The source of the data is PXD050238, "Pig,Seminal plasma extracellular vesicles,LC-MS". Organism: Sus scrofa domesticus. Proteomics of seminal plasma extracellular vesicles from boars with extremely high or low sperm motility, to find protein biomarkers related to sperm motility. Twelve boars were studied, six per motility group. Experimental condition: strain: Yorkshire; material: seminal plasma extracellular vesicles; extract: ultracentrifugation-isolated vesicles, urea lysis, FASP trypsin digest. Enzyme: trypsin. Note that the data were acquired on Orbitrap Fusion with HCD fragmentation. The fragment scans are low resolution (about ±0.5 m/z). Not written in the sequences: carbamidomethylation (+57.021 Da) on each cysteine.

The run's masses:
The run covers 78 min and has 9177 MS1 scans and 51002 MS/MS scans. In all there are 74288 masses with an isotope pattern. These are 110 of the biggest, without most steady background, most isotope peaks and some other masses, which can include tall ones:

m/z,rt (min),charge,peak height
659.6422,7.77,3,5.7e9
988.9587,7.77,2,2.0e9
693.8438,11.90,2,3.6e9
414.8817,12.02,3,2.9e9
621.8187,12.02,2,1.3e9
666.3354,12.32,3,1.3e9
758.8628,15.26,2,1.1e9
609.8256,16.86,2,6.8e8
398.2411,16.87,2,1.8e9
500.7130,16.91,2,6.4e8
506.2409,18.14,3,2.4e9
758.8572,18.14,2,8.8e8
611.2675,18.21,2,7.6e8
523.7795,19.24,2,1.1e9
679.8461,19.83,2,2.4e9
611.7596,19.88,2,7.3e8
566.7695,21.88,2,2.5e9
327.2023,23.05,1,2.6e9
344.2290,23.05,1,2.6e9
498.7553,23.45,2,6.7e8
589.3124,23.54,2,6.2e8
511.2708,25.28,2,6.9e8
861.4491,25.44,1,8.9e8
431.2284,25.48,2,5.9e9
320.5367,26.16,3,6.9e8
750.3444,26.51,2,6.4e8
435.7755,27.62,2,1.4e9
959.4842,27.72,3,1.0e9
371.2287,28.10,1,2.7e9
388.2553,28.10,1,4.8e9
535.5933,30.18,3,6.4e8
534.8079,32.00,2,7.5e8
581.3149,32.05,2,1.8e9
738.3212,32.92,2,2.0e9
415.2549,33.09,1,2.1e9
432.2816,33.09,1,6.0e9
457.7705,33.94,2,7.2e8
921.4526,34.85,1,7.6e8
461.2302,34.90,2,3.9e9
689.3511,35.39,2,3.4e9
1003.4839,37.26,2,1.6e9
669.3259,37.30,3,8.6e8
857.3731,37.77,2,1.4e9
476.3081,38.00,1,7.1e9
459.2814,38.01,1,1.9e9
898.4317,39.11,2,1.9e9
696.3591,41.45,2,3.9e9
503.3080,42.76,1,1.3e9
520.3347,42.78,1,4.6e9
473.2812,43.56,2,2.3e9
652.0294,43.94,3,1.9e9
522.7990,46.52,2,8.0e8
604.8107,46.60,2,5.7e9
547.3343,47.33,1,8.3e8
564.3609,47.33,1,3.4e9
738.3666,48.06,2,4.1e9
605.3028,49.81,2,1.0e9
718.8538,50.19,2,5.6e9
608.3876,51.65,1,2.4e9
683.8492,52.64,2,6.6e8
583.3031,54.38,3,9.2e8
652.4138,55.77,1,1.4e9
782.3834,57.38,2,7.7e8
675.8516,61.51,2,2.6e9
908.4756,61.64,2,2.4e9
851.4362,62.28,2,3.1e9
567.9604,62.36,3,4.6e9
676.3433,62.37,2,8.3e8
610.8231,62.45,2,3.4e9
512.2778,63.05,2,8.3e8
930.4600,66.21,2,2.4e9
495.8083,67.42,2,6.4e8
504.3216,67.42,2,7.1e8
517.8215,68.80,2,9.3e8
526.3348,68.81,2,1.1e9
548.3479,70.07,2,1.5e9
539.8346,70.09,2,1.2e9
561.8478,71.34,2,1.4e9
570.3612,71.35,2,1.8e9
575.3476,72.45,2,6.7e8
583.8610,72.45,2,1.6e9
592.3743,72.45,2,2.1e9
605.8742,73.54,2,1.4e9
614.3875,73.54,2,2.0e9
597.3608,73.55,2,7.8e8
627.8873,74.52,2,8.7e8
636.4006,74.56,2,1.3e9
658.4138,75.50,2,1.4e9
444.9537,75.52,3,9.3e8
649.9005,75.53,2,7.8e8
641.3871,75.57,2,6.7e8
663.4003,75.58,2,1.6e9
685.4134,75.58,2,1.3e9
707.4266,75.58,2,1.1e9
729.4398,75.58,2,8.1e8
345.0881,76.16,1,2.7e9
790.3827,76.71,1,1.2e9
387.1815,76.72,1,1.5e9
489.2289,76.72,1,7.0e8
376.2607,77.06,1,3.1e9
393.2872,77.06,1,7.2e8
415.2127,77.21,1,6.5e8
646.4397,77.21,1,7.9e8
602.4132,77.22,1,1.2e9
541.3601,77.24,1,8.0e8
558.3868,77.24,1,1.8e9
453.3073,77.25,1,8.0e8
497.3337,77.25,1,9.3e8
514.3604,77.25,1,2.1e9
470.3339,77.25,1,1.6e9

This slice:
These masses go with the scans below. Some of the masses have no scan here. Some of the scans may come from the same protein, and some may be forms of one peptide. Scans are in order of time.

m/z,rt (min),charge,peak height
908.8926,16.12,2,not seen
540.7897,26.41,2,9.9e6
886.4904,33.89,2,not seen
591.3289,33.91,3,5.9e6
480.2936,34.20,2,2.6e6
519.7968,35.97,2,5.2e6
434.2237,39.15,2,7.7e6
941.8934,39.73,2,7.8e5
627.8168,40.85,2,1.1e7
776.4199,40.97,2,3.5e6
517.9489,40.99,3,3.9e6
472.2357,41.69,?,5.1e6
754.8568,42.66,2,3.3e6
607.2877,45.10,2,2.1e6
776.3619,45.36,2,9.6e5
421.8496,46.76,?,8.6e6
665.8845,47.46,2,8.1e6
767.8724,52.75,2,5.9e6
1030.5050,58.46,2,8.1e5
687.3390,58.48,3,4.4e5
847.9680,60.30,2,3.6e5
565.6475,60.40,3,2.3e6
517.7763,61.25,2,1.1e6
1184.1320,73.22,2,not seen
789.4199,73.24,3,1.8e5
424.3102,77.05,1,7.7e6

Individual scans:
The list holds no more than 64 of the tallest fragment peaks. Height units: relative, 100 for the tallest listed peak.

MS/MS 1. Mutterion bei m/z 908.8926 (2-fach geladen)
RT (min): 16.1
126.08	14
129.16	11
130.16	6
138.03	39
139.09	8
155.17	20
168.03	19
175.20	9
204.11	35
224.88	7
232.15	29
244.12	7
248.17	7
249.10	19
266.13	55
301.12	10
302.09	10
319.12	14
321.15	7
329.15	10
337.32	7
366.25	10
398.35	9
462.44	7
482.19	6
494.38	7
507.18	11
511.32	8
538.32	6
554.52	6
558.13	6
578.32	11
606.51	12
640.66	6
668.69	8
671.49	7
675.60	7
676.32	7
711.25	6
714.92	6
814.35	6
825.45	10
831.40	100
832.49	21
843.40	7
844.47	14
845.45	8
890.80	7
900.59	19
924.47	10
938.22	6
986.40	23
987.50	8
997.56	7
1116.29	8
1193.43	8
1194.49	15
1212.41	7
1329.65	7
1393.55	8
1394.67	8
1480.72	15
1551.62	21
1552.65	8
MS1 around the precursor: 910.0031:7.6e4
Possible identities:
1. HQASSLSCDPAGVCDGR [99%]
From: Toll-like receptor 2 (TLR2, A0A8D1QFI9)
Assignments: 175.20 y1 | 232.15 y2 | 248.17 b2-H2O | 249.10 b2-NH3 | 266.13 b2 | 319.12 b3-H2O | 329.15 y3-H2O | 337.32 b3 | 507.18 y4 | 511.32 b5 | 711.25 b7 | 814.35 y8-NH3 | 831.40 y8 | 832.49 y8 iso1 | 843.40 a8 | 986.40 b9 | 987.50 b9 iso1 | 1194.49 b12-NH3 | 1393.55 y13 | 1394.67 y13 iso1 | 1480.72 y14 | 1551.62 y15 | 1552.65 y15 iso1

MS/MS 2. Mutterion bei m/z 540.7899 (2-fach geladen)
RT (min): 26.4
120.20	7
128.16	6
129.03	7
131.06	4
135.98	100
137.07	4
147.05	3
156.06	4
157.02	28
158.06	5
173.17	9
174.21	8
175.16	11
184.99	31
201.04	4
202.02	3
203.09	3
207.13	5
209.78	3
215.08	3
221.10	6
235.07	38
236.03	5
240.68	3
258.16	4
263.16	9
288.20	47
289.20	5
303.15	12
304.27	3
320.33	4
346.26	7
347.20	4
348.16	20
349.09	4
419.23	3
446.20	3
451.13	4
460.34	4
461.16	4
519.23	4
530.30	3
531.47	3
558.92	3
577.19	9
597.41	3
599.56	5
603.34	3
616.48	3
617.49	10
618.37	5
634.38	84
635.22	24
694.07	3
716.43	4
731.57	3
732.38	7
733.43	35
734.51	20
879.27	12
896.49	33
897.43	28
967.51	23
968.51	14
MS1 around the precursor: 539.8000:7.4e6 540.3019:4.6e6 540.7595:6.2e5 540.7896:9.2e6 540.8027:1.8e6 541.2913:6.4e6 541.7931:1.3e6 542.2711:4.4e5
Possible identities:
1. IAYVGSSDLR [99%]
From: Toll-like receptor 2 (TLR2, A0A8D1QFI9)
Assignments: 135.98 immonium Y | 157.02 a2 or y1-H2O | 175.16 y1 | 184.99 b2 | 288.20 y2 | 320.33 a3 | 348.16 b3 | 419.23 a4 | 577.19 y5 | 634.38 y6 | 635.22 y6 iso1 | 716.43 y7-NH3 | 733.43 y7 | 734.51 y7 iso1 | 896.49 y8 | 967.51 y9 | 968.51 y9 iso1

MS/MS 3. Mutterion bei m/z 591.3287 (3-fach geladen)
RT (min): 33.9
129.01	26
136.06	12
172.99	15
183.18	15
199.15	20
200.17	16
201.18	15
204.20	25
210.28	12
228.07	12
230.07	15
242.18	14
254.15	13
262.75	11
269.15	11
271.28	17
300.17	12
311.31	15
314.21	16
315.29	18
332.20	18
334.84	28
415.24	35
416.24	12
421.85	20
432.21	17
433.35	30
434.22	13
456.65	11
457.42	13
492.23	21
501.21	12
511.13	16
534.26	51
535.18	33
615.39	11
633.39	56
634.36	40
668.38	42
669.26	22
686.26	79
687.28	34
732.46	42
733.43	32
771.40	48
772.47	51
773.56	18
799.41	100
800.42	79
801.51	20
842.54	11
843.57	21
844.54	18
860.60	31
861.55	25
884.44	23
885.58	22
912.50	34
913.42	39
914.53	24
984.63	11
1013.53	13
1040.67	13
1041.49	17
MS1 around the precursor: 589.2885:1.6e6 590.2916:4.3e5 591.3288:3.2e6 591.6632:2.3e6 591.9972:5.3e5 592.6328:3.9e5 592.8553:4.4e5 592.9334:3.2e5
Possible identities:
1. NRPSSGSLIQVVTTQGK [99%]
From: Dihydropteridine reductase (QDPR, Q8MJ30)
Assignments: 136.06 b2++ | 204.20 y2 | 228.07 b4++ | 254.15 b2-NH3 | 271.28 b2 | 300.17 b6++ | 314.21 y3-H2O | 332.20 y3 | 415.24 y4-H2O | 433.35 y4 | 456.65 b9++ | 534.26 y5 | 615.39 y6-H2O | 633.39 y6 | 668.38 b7-H2O | 669.26 b7-H2O iso1 | 686.26 b7 | 687.28 b7 iso1 | 732.46 y7 | 799.41 b8 | 842.54 y8-H2O | 860.60 y8 | 912.50 b9 | 1040.67 b10

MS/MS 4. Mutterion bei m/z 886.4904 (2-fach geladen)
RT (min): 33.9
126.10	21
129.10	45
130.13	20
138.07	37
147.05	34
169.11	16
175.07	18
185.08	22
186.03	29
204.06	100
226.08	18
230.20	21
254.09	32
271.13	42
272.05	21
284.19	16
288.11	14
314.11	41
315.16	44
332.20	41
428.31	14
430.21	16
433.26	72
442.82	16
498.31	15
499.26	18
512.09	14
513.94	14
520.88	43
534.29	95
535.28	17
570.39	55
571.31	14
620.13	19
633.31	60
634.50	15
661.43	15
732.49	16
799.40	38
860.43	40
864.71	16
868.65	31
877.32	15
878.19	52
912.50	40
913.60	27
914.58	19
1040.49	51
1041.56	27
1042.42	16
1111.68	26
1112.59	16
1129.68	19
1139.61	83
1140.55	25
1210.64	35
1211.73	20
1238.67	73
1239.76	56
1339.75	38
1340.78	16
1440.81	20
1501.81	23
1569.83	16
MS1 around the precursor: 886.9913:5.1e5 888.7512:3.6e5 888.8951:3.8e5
Same neutral mass as scan 3, at another charge and at about the same time. The peaks in common include that scan's b10, y2, y3, y4, y5, y6, y7 and y8.
Possible identities:
1. NRPSSGSLIQVVTTQGK [99%]
From: Dihydropteridine reductase (QDPR, Q8MJ30)
Assignments: 129.10 y1-H2O | 147.05 y1 | 186.03 y2-H2O | 204.06 y2 | 254.09 b2-NH3 | 271.13 b2 | 314.11 y3-H2O | 315.16 y3-NH3 | 332.20 y3 | 433.26 y4 | 520.88 b10++ | 534.29 y5 | 535.28 y5 iso1 | 570.39 b11++ | 620.13 b12++ | 633.31 y6 | 634.50 y6 iso1 | 732.49 y7 | 799.40 b8 | 860.43 y8 | 877.32 p-H2O++ | 912.50 b9 | 913.60 b9 iso1 | 1040.49 b10 | 1041.56 b10 iso1 | 1139.61 b11 | 1140.55 b11 iso1 | 1238.67 b12 | 1239.76 b12 iso1 | 1339.75 b13 | 1340.78 b13 iso1 | 1440.81 b14 | 1501.81 y15

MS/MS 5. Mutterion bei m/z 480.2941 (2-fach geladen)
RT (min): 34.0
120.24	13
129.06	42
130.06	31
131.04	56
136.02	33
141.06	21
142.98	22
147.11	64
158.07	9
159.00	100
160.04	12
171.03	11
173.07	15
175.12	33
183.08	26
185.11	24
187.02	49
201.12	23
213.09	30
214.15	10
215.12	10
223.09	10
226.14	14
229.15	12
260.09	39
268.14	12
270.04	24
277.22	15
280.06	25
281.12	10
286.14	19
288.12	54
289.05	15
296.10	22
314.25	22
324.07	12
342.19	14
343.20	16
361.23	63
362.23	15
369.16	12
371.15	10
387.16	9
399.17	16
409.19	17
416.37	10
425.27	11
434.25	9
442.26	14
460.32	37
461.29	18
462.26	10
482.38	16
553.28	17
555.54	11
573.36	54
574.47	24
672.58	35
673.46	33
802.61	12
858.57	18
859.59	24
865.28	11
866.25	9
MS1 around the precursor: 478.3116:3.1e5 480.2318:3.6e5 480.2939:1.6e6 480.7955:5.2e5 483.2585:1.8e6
Possible identities:
1. TGEVLVTLK [99%]
From: Toll-like receptor 2 (TLR2, A0A8D1QFI9)
Assignments: 129.06 y1-H2O | 131.04 a2 | 141.06 b2-H2O | 147.11 y1 | 159.00 b2 | 260.09 a3 | 270.04 b3-H2O | 288.12 b3 | 343.20 y3-H2O | 361.23 y3 | 362.23 y3 iso1 | 369.16 b4-H2O | 387.16 b4 | 442.26 y4-H2O | 460.32 y4 | 573.36 y5 | 574.47 y5 iso1 | 672.58 y6 | 858.57 y8

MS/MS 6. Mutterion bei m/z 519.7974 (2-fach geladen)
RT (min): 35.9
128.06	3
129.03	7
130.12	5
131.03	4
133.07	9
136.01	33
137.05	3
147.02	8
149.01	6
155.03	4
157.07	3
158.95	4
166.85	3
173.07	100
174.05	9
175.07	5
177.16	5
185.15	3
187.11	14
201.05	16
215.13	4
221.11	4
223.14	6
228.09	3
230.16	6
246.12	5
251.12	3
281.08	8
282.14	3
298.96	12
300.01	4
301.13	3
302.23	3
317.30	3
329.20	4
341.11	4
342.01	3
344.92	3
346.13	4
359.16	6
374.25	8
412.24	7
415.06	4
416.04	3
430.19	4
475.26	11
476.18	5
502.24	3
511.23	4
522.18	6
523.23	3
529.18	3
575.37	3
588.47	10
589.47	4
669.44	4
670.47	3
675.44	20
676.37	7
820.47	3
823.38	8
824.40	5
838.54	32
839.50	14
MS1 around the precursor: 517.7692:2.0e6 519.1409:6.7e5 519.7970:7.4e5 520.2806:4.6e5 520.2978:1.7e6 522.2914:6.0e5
Possible identities:
1. SIYSLTGAVK [99%]
From: Toll-like receptor 2 (TLR2, A0A8D1QFI9)
Assignments: 136.01 immonium Y | 147.02 y1 | 173.07 a2 | 201.05 b2 | 246.12 y2 | 317.30 y3 | 346.13 b3-H2O | 374.25 y4 | 475.26 y5 | 588.47 y6 | 589.47 y6 iso1 | 675.44 y7 | 676.37 y7 iso1 | 820.47 y8-H2O | 838.54 y8 | 839.50 y8 iso1

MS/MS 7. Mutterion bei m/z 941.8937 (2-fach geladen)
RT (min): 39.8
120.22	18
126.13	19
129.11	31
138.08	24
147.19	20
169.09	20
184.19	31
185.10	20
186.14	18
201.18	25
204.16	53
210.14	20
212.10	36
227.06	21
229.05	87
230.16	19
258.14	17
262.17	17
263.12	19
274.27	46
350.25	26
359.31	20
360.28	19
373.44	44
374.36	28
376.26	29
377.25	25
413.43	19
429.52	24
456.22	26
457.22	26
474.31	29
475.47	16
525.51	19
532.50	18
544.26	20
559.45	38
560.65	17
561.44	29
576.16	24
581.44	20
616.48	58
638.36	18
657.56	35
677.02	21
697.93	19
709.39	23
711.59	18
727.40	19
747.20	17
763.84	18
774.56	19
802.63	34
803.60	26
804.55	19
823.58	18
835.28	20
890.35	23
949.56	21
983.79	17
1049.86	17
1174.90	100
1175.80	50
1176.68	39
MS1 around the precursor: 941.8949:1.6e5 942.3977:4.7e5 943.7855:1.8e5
Possible identities:
1. NNFDSMPETCQWPEK [99%]
From: Toll-like receptor 2 (TLR2, A0A8D1QFI9)
Assignments: 120.22 immonium F | 129.11 y1-H2O | 147.19 y1 | 201.18 a2 | 212.10 b2-NH3 | 229.05 b2 | 359.31 b3-NH3 | 373.44 y3 | 376.26 b3 | 474.31 b4-NH3 | 559.45 y4 | 561.44 b5-NH3 | 709.39 b6 | 1174.90 y9 | 1175.80 y9 iso1

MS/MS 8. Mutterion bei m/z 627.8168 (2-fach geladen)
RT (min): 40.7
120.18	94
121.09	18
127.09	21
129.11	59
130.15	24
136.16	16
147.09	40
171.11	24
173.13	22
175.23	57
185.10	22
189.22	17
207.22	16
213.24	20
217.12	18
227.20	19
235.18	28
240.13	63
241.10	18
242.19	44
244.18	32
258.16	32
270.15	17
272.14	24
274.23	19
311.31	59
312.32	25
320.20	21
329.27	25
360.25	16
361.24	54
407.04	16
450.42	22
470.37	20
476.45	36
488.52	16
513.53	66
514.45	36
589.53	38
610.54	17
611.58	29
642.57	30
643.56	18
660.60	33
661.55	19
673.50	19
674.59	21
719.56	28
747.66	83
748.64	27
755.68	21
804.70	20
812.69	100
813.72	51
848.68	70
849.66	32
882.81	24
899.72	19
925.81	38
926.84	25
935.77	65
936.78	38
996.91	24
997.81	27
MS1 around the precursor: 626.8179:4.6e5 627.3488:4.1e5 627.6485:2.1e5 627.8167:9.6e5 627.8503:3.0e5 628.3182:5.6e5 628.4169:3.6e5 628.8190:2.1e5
Possible identities:
1. GDFSTSALDTIK [99%]
From: Toll-like receptor 2 (TLR2, A0A8D1QFI9)
Assignments: 120.18 immonium F | 147.09 y1 | 173.13 b2 | 320.20 b3 | 361.24 y3 | 476.45 y4 | 589.53 y5 | 660.60 y6 | 661.55 y6 iso1 | 747.66 y7 | 748.64 y7 iso1 | 848.68 y8 | 849.66 y8 iso1 | 935.77 y9 | 936.78 y9 iso1

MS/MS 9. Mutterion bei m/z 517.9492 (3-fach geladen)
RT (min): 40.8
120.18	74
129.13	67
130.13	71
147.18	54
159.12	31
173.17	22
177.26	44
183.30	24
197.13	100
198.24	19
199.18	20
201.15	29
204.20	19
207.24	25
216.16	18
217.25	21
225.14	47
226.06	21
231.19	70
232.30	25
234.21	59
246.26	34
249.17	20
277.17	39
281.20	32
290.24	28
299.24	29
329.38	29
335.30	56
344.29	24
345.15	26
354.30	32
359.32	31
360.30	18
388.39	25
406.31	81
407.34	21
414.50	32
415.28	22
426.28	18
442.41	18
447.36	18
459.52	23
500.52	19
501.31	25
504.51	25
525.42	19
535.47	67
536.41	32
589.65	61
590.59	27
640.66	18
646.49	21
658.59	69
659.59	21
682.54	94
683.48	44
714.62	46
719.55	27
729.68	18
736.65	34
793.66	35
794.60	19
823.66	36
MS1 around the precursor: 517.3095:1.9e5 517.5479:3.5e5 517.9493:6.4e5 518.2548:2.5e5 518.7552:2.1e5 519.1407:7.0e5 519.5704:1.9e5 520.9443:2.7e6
Possible identities:
1. KAEITDASFTEIVK [99%]
From: Toll-like receptor 2 (TLR2, A0A8D1QFI9)
Assignments: 120.18 immonium F | 147.18 y1 | 183.30 b2-NH3 | 246.26 y2 | 329.38 b3 | 359.32 y3 | 442.41 b4 | 525.42 b5-H2O | 589.65 y5 | 590.59 y5 iso1 | 658.59 b6 | 659.59 b6 iso1 | 719.55 y6-NH3 | 729.68 b7 | 736.65 y6 | 823.66 y7

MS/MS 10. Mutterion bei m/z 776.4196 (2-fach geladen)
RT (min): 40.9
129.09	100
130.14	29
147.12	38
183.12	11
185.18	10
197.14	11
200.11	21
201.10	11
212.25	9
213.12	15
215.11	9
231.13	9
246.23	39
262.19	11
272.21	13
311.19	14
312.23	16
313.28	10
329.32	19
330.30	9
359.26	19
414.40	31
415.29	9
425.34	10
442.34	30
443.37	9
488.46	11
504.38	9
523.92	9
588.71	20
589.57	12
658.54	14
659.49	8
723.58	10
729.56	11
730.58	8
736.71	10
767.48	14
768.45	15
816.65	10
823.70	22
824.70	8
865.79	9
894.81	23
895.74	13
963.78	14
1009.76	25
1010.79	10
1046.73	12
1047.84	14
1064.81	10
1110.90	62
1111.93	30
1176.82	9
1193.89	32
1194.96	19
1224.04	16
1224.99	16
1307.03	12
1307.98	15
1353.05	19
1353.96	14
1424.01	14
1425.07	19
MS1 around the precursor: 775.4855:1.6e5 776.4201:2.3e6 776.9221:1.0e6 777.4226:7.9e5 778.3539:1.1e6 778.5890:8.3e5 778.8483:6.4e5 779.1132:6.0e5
The same neutral mass as scan 9, at another charge and at about the same time. Shared peaks include that scan's b4, b6, b7, y1, y2, y3, y6 and y7.
Possible identities:
1. KAEITDASFTEIVK [99%]
From: Toll-like receptor 2 (TLR2, A0A8D1QFI9)
Assignments: 147.12 y1 | 246.23 y2 | 312.23 b3-NH3 | 329.32 b3 | 359.26 y3 | 414.40 a4 | 425.34 b4-NH3 | 442.34 b4 | 443.37 b4 iso1 | 488.46 y4 | 658.54 b6 | 729.56 b7 | 736.71 y6 | 767.48 p-H2O++ | 816.65 b8 | 823.70 y7 | 824.70 y7 iso1 | 894.81 y8 | 895.74 y8 iso1 | 963.78 b9 | 1009.76 y9 | 1010.79 y9 iso1 | 1046.73 b10-H2O | 1047.84 b10-NH3 | 1064.81 b10 | 1110.90 y10 | 1111.93 y10 iso1 | 1176.82 b11-NH3 | 1193.89 b11 | 1194.96 b11 iso1 | 1224.04 y11 | 1224.99 y11 iso1 | 1307.03 b12 | 1353.05 y12 | 1353.96 y12 iso1 | 1424.01 y13

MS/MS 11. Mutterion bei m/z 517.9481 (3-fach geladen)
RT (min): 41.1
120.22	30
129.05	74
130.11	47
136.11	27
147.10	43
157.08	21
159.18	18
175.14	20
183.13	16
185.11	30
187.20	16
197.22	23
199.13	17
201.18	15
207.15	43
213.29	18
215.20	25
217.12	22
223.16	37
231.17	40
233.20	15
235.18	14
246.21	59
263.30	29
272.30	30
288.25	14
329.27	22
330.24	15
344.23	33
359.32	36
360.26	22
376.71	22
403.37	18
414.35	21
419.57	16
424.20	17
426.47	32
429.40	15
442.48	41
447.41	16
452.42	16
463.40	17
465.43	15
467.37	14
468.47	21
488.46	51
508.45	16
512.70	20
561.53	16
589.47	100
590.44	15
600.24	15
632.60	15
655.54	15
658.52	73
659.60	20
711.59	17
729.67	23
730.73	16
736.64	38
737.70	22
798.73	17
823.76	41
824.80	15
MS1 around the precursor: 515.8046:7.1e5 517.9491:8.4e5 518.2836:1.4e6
Same neutral mass as scan 10, at another charge and at about the same time. The peaks in common include that scan's b6, b7, y1, y2, y3, y4, y6 and y7.
Possible identities:
1. KAEITDASFTEIVK [99%]
From: Toll-like receptor 2 (TLR2, A0A8D1QFI9)
Assignments: 120.22 immonium F | 147.10 y1 | 246.21 y2 | 272.30 b5++ | 329.27 b3 | 359.32 y3 | 442.48 b4 | 488.46 y4 | 589.47 y5 | 590.44 y5 iso1 | 658.52 b6 | 659.60 b6 iso1 | 729.67 b7 | 736.64 y6 | 737.70 y6 iso1 | 823.76 y7 | 824.80 y7 iso1

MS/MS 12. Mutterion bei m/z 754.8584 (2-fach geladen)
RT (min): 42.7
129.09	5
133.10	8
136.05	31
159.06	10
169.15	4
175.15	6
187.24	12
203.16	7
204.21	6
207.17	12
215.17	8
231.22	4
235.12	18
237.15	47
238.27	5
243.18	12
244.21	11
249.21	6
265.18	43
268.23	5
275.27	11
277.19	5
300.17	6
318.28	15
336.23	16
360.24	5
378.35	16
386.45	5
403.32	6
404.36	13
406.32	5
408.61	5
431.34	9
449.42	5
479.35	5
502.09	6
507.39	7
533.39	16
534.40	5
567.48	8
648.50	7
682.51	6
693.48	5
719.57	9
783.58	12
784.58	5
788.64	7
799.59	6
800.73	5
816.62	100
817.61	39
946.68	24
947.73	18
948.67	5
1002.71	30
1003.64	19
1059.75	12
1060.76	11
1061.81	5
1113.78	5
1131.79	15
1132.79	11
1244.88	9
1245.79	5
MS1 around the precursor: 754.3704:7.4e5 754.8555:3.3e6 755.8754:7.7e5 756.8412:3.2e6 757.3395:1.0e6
Possible identities:
1. TYLEWPADETQR [99%]
From: Toll-like receptor 2 (TLR2, A0A8D1QFI9)
Assignments: 136.05 immonium Y | 159.06 immonium W | 175.15 y1 | 237.15 a2 | 265.18 b2 | 378.35 b3 | 386.45 y3-H2O | 404.36 y3 | 479.35 a4 | 502.09 y8++ | 507.39 b4 | 533.39 y4 | 534.40 y4 iso1 | 648.50 y5 | 693.48 b5 | 719.57 y6 | 799.59 y7-NH3 | 816.62 y7 | 817.61 y7 iso1 | 1002.71 y8 | 1003.64 y8 iso1 | 1131.79 y9 | 1132.79 y9 iso1 | 1244.88 y10 | 1245.79 y10 iso1

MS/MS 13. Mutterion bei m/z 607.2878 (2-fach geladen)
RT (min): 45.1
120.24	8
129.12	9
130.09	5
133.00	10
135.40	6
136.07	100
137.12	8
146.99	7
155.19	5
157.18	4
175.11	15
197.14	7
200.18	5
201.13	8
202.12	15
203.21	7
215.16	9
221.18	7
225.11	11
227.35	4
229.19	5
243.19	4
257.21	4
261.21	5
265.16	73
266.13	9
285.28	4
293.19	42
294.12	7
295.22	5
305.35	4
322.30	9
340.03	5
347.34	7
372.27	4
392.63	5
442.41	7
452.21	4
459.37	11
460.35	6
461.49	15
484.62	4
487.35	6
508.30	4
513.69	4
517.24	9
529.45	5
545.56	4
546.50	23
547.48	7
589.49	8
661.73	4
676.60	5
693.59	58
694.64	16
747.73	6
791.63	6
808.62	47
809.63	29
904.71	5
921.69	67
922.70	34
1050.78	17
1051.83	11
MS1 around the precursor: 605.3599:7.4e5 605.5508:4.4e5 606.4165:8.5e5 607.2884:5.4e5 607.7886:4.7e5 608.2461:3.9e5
Possible identities:
1. YELDFSHFR [99%]
From: Toll-like receptor 2 (TLR2, A0A8D1QFI9)
Assignments: 120.24 immonium F | 175.11 y1 | 265.16 a2 | 293.19 b2 | 305.35 y2-NH3 | 322.30 y2 | 347.34 y5++ | 442.41 y3-NH3 | 459.37 y3 | 461.49 y7++ | 517.24 y8-H2O++ | 529.45 y4-NH3 | 546.50 y4 | 547.48 y4 iso1 | 676.60 y5-NH3 | 693.59 y5 | 694.64 y5 iso1 | 791.63 y6-NH3 | 808.62 y6 | 809.63 y6 iso1 | 904.71 y7-NH3 | 921.69 y7 | 922.70 y7 iso1 | 1050.78 y8 | 1051.83 y8 iso1

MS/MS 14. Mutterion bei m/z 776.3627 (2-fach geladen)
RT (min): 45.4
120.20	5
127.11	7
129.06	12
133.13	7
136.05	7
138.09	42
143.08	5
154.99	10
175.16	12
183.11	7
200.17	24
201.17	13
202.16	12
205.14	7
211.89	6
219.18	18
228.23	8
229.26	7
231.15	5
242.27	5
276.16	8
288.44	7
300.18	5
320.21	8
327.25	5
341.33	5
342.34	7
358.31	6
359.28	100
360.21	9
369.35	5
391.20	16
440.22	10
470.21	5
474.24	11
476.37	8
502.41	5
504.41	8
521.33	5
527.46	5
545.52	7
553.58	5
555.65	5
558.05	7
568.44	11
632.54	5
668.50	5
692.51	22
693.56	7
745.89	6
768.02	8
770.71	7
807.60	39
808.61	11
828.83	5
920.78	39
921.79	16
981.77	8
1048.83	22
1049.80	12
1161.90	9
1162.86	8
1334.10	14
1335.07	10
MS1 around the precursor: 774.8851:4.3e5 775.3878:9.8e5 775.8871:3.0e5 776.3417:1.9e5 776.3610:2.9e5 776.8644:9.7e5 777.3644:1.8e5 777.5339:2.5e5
Possible identities:
1. AM[Oxidation]GN[Deamidated]LQIDFADPSR [99%]
From: Guanine nucleotide-binding protein G(i) subunit alpha-2 (GNAI2, Q06AS6)
Assignments: 120.20 immonium F | 175.16 y1 | 219.18 b2 | 276.16 b3 | 341.33 y3-H2O | 342.34 y3-NH3 | 359.28 y3 | 360.21 y3 iso1 | 391.20 b4 | 474.24 y4 | 476.37 a5 | 504.41 b5 | 527.46 y5-H2O | 545.52 y5 | 632.54 b6 | 692.51 y6 | 693.56 y6 iso1 | 807.60 y7 | 808.61 y7 iso1 | 920.78 y8 | 921.79 y8 iso1 | 1048.83 y9 | 1049.80 y9 iso1 | 1161.90 y10 | 1162.86 y10 iso1

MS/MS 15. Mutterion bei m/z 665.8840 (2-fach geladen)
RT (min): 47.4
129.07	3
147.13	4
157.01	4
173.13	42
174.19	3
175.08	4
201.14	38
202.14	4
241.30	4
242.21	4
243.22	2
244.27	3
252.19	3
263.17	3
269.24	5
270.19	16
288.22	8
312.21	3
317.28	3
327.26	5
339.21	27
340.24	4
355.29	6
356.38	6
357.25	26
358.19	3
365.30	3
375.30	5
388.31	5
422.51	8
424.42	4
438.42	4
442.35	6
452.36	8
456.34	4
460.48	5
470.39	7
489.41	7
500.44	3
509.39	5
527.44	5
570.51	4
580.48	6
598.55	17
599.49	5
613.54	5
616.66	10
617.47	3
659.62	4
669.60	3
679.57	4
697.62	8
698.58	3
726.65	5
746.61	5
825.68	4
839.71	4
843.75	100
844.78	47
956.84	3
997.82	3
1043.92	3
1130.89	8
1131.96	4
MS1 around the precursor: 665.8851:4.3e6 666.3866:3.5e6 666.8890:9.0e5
Possible identities:
1. SLSSIPSGLTAAVK [99%]
From: Toll-like receptor 2 (TLR2, A0A8D1QFI9)
Assignments: 147.13 y1 | 173.13 a2 | 201.14 b2 | 270.19 b3-H2O | 288.22 b3 | 317.28 y3 | 357.25 b4-H2O | 358.19 b4-H2O iso1 | 375.30 b4 | 388.31 y4 | 422.51 y9++ | 460.48 a5 | 470.39 b5-H2O | 489.41 y5 | 659.62 y7 | 746.61 y8 | 843.75 y9 | 844.78 y9 iso1 | 1130.89 y12 | 1131.96 y12 iso1

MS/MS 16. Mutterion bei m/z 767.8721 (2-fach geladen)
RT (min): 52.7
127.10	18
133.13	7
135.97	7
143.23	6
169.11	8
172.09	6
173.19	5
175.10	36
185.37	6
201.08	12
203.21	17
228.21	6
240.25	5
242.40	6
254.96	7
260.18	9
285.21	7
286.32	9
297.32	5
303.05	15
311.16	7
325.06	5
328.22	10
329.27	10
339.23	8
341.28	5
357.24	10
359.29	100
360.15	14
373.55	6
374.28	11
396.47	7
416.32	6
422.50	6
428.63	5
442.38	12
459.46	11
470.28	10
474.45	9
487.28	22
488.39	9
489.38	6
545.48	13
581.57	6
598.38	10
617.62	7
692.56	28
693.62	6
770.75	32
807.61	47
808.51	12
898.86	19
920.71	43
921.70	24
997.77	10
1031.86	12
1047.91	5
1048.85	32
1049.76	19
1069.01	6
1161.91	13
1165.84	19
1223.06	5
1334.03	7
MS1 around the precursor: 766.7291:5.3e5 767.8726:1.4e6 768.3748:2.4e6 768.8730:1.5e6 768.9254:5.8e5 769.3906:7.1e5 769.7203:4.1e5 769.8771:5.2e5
Against scan 14, this peptide measures about 16.98 Da lighter. The peaks in common include scan 14's y3, y4, y5, y6, y7, y8, y9 and y10. Moved by the same mass: that scan's b4 to 374.28, b5 to 487.28.
Possible identities:
1. AMGNLQIDFADPSR [99%]
From: Guanine nucleotide-binding protein G(i) subunit alpha-2 (GNAI2, Q06AS6)
Assignments: 175.10 y1 or a2 | 185.37 b2-H2O | 203.21 b2 | 242.40 b3-H2O | 260.18 b3 | 341.28 y3-H2O | 357.24 b4-NH3 | 359.29 y3 | 360.15 y3 iso1 | 374.28 b4 | 459.46 a5 | 470.28 b5-NH3 | 474.45 y4 | 487.28 b5 | 488.39 b5 iso1 | 545.48 y5 | 581.57 y10++ | 598.38 b6-NH3 | 692.56 y6 | 693.62 y6 iso1 | 807.61 y7 | 808.51 y7 iso1 | 920.71 y8 | 921.70 y8 iso1 | 1048.85 y9 | 1049.76 y9 iso1 | 1161.91 y10

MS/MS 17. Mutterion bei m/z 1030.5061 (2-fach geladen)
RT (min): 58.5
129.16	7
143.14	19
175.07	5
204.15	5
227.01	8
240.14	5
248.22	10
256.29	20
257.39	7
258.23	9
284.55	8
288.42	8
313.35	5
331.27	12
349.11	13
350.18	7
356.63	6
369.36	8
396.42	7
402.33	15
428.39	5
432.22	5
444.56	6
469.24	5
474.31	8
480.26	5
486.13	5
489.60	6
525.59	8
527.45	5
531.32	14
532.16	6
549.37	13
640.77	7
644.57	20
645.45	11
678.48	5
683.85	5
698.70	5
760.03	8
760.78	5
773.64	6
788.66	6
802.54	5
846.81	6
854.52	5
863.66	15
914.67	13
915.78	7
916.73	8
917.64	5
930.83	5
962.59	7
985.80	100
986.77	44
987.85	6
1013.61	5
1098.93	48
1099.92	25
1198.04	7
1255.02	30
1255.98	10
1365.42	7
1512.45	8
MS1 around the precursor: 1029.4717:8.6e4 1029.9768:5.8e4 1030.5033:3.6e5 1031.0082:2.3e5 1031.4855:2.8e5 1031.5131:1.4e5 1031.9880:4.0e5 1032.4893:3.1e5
Possible identities:
1. SCTAEEQGVLPEDLSGVIR [99%]
From: Guanine nucleotide-binding protein G(i) subunit alpha-2 (GNAI2, Q06AS6)
Assignments: 248.22 b2 | 288.42 y2 | 331.27 b3-H2O | 349.11 b3 | 369.36 y3-H2O | 402.33 b4-H2O | 444.56 y4 | 531.32 b5-H2O or y5 | 549.37 b5 | 644.57 y6 | 645.45 y6 iso1 | 678.48 b6 | 788.66 b7-H2O | 863.66 b8 | 962.59 b9 | 985.80 y9 | 986.77 y9 iso1 | 1098.93 y10 | 1099.92 y10 iso1 | 1198.04 y11 | 1255.02 y12 | 1255.98 y12 iso1

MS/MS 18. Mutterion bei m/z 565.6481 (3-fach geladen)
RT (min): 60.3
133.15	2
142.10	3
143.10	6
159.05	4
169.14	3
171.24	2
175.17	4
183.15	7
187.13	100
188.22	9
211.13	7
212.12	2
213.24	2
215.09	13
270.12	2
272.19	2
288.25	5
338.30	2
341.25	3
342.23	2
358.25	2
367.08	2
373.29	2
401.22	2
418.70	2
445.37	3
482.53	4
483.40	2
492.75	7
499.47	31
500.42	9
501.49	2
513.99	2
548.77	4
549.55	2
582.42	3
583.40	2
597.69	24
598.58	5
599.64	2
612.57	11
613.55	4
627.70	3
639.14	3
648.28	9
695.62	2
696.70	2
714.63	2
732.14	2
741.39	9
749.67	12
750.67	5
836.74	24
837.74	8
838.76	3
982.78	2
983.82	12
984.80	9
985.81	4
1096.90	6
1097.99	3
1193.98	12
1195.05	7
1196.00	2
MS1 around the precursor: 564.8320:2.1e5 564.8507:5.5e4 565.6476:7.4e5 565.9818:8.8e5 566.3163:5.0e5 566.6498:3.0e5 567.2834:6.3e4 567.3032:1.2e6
Possible identities:
1. TLGETPLFSHLPNLR [99%]
From: Toll-like receptor 2 (TLR2, A0A8D1QFI9)
Assignments: 187.13 a2 | 215.09 b2 | 482.53 y4-NH3 | 492.75 y8++ | 499.47 y4 | 500.42 y4 iso1 | 597.69 y10++ | 612.57 y5 | 613.55 y5 iso1 | 648.28 y11++ | 741.39 y13++ | 749.67 y6 | 750.67 y6 iso1 | 836.74 y7 | 837.74 y7 iso1 | 983.82 y8 | 984.80 y8 iso1 | 1096.90 y9 | 1097.99 y9 iso1 | 1193.98 y10 | 1195.05 y10 iso1

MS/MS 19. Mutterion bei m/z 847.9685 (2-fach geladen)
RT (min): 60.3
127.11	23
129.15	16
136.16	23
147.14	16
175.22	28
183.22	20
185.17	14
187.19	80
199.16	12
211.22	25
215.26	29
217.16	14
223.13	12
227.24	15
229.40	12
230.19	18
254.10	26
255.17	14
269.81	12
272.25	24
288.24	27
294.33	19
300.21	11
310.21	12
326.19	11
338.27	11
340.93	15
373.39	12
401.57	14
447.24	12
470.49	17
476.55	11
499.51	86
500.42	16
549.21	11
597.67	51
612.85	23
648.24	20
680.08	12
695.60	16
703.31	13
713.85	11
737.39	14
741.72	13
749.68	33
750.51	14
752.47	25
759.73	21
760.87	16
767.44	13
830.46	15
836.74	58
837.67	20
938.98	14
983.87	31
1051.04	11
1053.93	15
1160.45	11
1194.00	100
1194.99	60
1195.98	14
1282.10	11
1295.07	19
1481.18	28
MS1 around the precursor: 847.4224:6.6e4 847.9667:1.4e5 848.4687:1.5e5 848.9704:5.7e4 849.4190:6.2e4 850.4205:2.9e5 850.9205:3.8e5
The same neutral mass as scan 18, at another charge and at about the same time. The peaks in common include scan 18's y4, y5, y6, y7, y8, y10, y10++ and y11++.
Possible identities:
1. TLGETPLFSHLPNLR [99%]
From: Toll-like receptor 2 (TLR2, A0A8D1QFI9)
Assignments: 175.22 y1 | 187.19 a2 | 215.26 b2 | 272.25 b3 | 288.24 y2 | 373.39 a4 | 401.57 b4 | 499.51 y4 | 500.42 y4 iso1 | 549.21 y9++ | 597.67 y10++ | 612.85 y5 | 648.24 y11++ | 749.68 y6 | 750.51 y6 iso1 | 836.74 y7 | 837.67 y7 iso1 | 983.87 y8 | 1194.00 y10 | 1194.99 y10 iso1 | 1295.07 y11 | 1481.18 y13

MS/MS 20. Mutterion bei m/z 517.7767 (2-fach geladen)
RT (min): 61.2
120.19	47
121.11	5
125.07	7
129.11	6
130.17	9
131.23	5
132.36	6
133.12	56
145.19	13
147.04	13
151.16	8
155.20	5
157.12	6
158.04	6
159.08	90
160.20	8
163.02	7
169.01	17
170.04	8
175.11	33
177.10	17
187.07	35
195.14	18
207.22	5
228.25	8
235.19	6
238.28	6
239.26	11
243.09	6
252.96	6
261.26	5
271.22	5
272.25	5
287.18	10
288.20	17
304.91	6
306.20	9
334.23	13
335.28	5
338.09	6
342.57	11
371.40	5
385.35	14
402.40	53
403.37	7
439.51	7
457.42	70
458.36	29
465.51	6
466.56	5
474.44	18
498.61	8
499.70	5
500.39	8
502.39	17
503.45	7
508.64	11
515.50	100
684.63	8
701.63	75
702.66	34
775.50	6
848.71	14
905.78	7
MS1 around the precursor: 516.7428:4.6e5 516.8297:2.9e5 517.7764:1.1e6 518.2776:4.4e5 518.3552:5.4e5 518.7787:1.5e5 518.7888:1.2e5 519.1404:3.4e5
Possible identities:
1. EGFWLNLR [99%]
From: Toll-like receptor 2 (TLR2, A0A8D1QFI9)
Assignments: 120.19 immonium F | 157.12 y1-H2O | 169.01 b2-H2O | 175.11 y1 | 187.07 b2 | 271.22 y2-NH3 | 288.20 y2 | 306.20 a3 | 334.23 b3 | 385.35 y3-NH3 | 402.40 y3 | 403.37 y3 iso1 | 502.39 b4-H2O | 503.45 b4-H2O iso1 | 515.50 y4 | 684.63 y5-NH3 | 701.63 y5 | 702.66 y5 iso1 | 848.71 y6 | 905.78 y7

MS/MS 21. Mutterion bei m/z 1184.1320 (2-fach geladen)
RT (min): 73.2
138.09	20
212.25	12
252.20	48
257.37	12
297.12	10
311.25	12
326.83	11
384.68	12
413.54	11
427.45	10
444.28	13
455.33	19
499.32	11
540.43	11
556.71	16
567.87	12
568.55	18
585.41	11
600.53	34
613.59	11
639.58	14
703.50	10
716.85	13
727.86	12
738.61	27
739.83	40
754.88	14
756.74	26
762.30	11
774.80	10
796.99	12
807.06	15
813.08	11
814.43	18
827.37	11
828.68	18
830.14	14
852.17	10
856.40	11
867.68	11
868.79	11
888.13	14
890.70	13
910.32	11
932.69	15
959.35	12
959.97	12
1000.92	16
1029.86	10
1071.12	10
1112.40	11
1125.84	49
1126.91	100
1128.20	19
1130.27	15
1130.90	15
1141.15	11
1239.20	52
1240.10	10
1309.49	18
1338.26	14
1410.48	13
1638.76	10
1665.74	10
Possible identities:
1. DSGMPSGAAAIAVLPVTLDTPLNR via the M+1 peak [60%]
2. anything else [40%]
From: Dihydropteridine reductase (QDPR, Q8MJ30), if the peptide is right
Assignments: 499.32 y4 | 600.53 y5 | 703.50 b8 | 827.37 b10-H2O | 828.68 y7 | 1029.86 b12 | 1125.84 y10 | 1239.20 y11 | 1240.10 y11 iso1

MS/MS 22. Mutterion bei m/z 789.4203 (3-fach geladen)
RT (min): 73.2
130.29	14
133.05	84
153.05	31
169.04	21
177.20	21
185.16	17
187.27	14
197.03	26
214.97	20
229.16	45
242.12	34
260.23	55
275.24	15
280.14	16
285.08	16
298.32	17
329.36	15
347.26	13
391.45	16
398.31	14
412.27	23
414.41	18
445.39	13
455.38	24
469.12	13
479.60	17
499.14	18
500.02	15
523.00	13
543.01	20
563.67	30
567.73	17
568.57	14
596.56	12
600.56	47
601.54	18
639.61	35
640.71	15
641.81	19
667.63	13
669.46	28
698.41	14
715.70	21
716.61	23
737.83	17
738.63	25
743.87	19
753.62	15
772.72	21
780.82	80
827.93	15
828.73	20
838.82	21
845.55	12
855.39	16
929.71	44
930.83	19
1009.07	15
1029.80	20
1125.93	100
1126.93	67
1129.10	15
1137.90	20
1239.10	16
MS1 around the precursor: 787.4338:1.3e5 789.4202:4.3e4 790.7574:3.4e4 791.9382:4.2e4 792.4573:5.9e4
Possible identities:
1. DSGMPSGAAAIAVLPVTLDTPLNR [90%]
From: Dihydropteridine reductase (QDPR, Q8MJ30)
Assignments: 260.23 b3 | 391.45 b4 | 563.67 y10++ | 600.56 y5 | 601.54 y5 iso1 | 715.70 y6 | 828.73 y7 | 845.55 b10 | 929.71 y8 | 930.83 y8 iso1 | 1029.80 b12 | 1125.93 y10 | 1126.93 y10 iso1 | 1239.10 y11

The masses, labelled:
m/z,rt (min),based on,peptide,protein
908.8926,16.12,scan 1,HQASSLSCDPAGVCDGR,TLR2
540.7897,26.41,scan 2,IAYVGSSDLR,TLR2
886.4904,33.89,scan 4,NRPSSGSLIQVVTTQGK,QDPR
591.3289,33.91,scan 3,NRPSSGSLIQVVTTQGK,QDPR
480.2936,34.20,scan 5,TGEVLVTLK,TLR2
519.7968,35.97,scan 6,SIYSLTGAVK,TLR2
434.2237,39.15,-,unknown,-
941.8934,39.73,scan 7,NNFDSMPETCQWPEK,TLR2
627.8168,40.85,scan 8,GDFSTSALDTIK,TLR2
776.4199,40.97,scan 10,KAEITDASFTEIVK,TLR2
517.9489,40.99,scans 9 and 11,KAEITDASFTEIVK,TLR2
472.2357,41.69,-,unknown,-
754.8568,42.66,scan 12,TYLEWPADETQR,TLR2
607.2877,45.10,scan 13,YELDFSHFR,TLR2
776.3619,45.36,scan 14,AM[Oxidation]GN[Deamidated]LQIDFADPSR,GNAI2
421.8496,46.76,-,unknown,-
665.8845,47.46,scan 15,SLSSIPSGLTAAVK,TLR2
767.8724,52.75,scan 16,AMGNLQIDFADPSR,GNAI2
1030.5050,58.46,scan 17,SCTAEEQGVLPEDLSGVIR,GNAI2
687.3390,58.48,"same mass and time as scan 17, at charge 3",SCTAEEQGVLPEDLSGVIR,GNAI2
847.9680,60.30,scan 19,TLGETPLFSHLPNLR,TLR2
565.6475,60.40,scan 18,TLGETPLFSHLPNLR,TLR2
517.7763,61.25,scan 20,EGFWLNLR,TLR2
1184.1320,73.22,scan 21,DSGMPSGAAAIAVLPVTLDTPLNR via the M+1 peak (uncertain),"QDPR, if the peptide is right"
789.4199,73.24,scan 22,DSGMPSGAAAIAVLPVTLDTPLNR,QDPR
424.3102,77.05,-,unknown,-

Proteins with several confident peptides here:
- Scans 1, 2, 5, 6, 7, 8, 9, 10, 11, 12, 13, 15, 18, 19 and 20: 12 peptides of Toll-like receptor 2 (TLR2, A0A8D1QFI9). These scans cover residues 24-40, 43-56, 65-74, 139-153, 259-272, 294-305, 331-340, 406-414, 424-438, 716-724 and 761-780 of its 785 residues.
- Scans 3, 4 and 22: 2 peptides of Dihydropteridine reductase (QDPR, Q8MJ30). These scans cover residues 167-190 and 219-235 of its 243 residues. Scan 21 may belong here too.
- Scans 14, 16 and 17: 2 peptides of Guanine nucleotide-binding protein G(i) subunit alpha-2 (GNAI2, Q06AS6). These scans cover residues 87-100 and 111-129 of its 355 residues.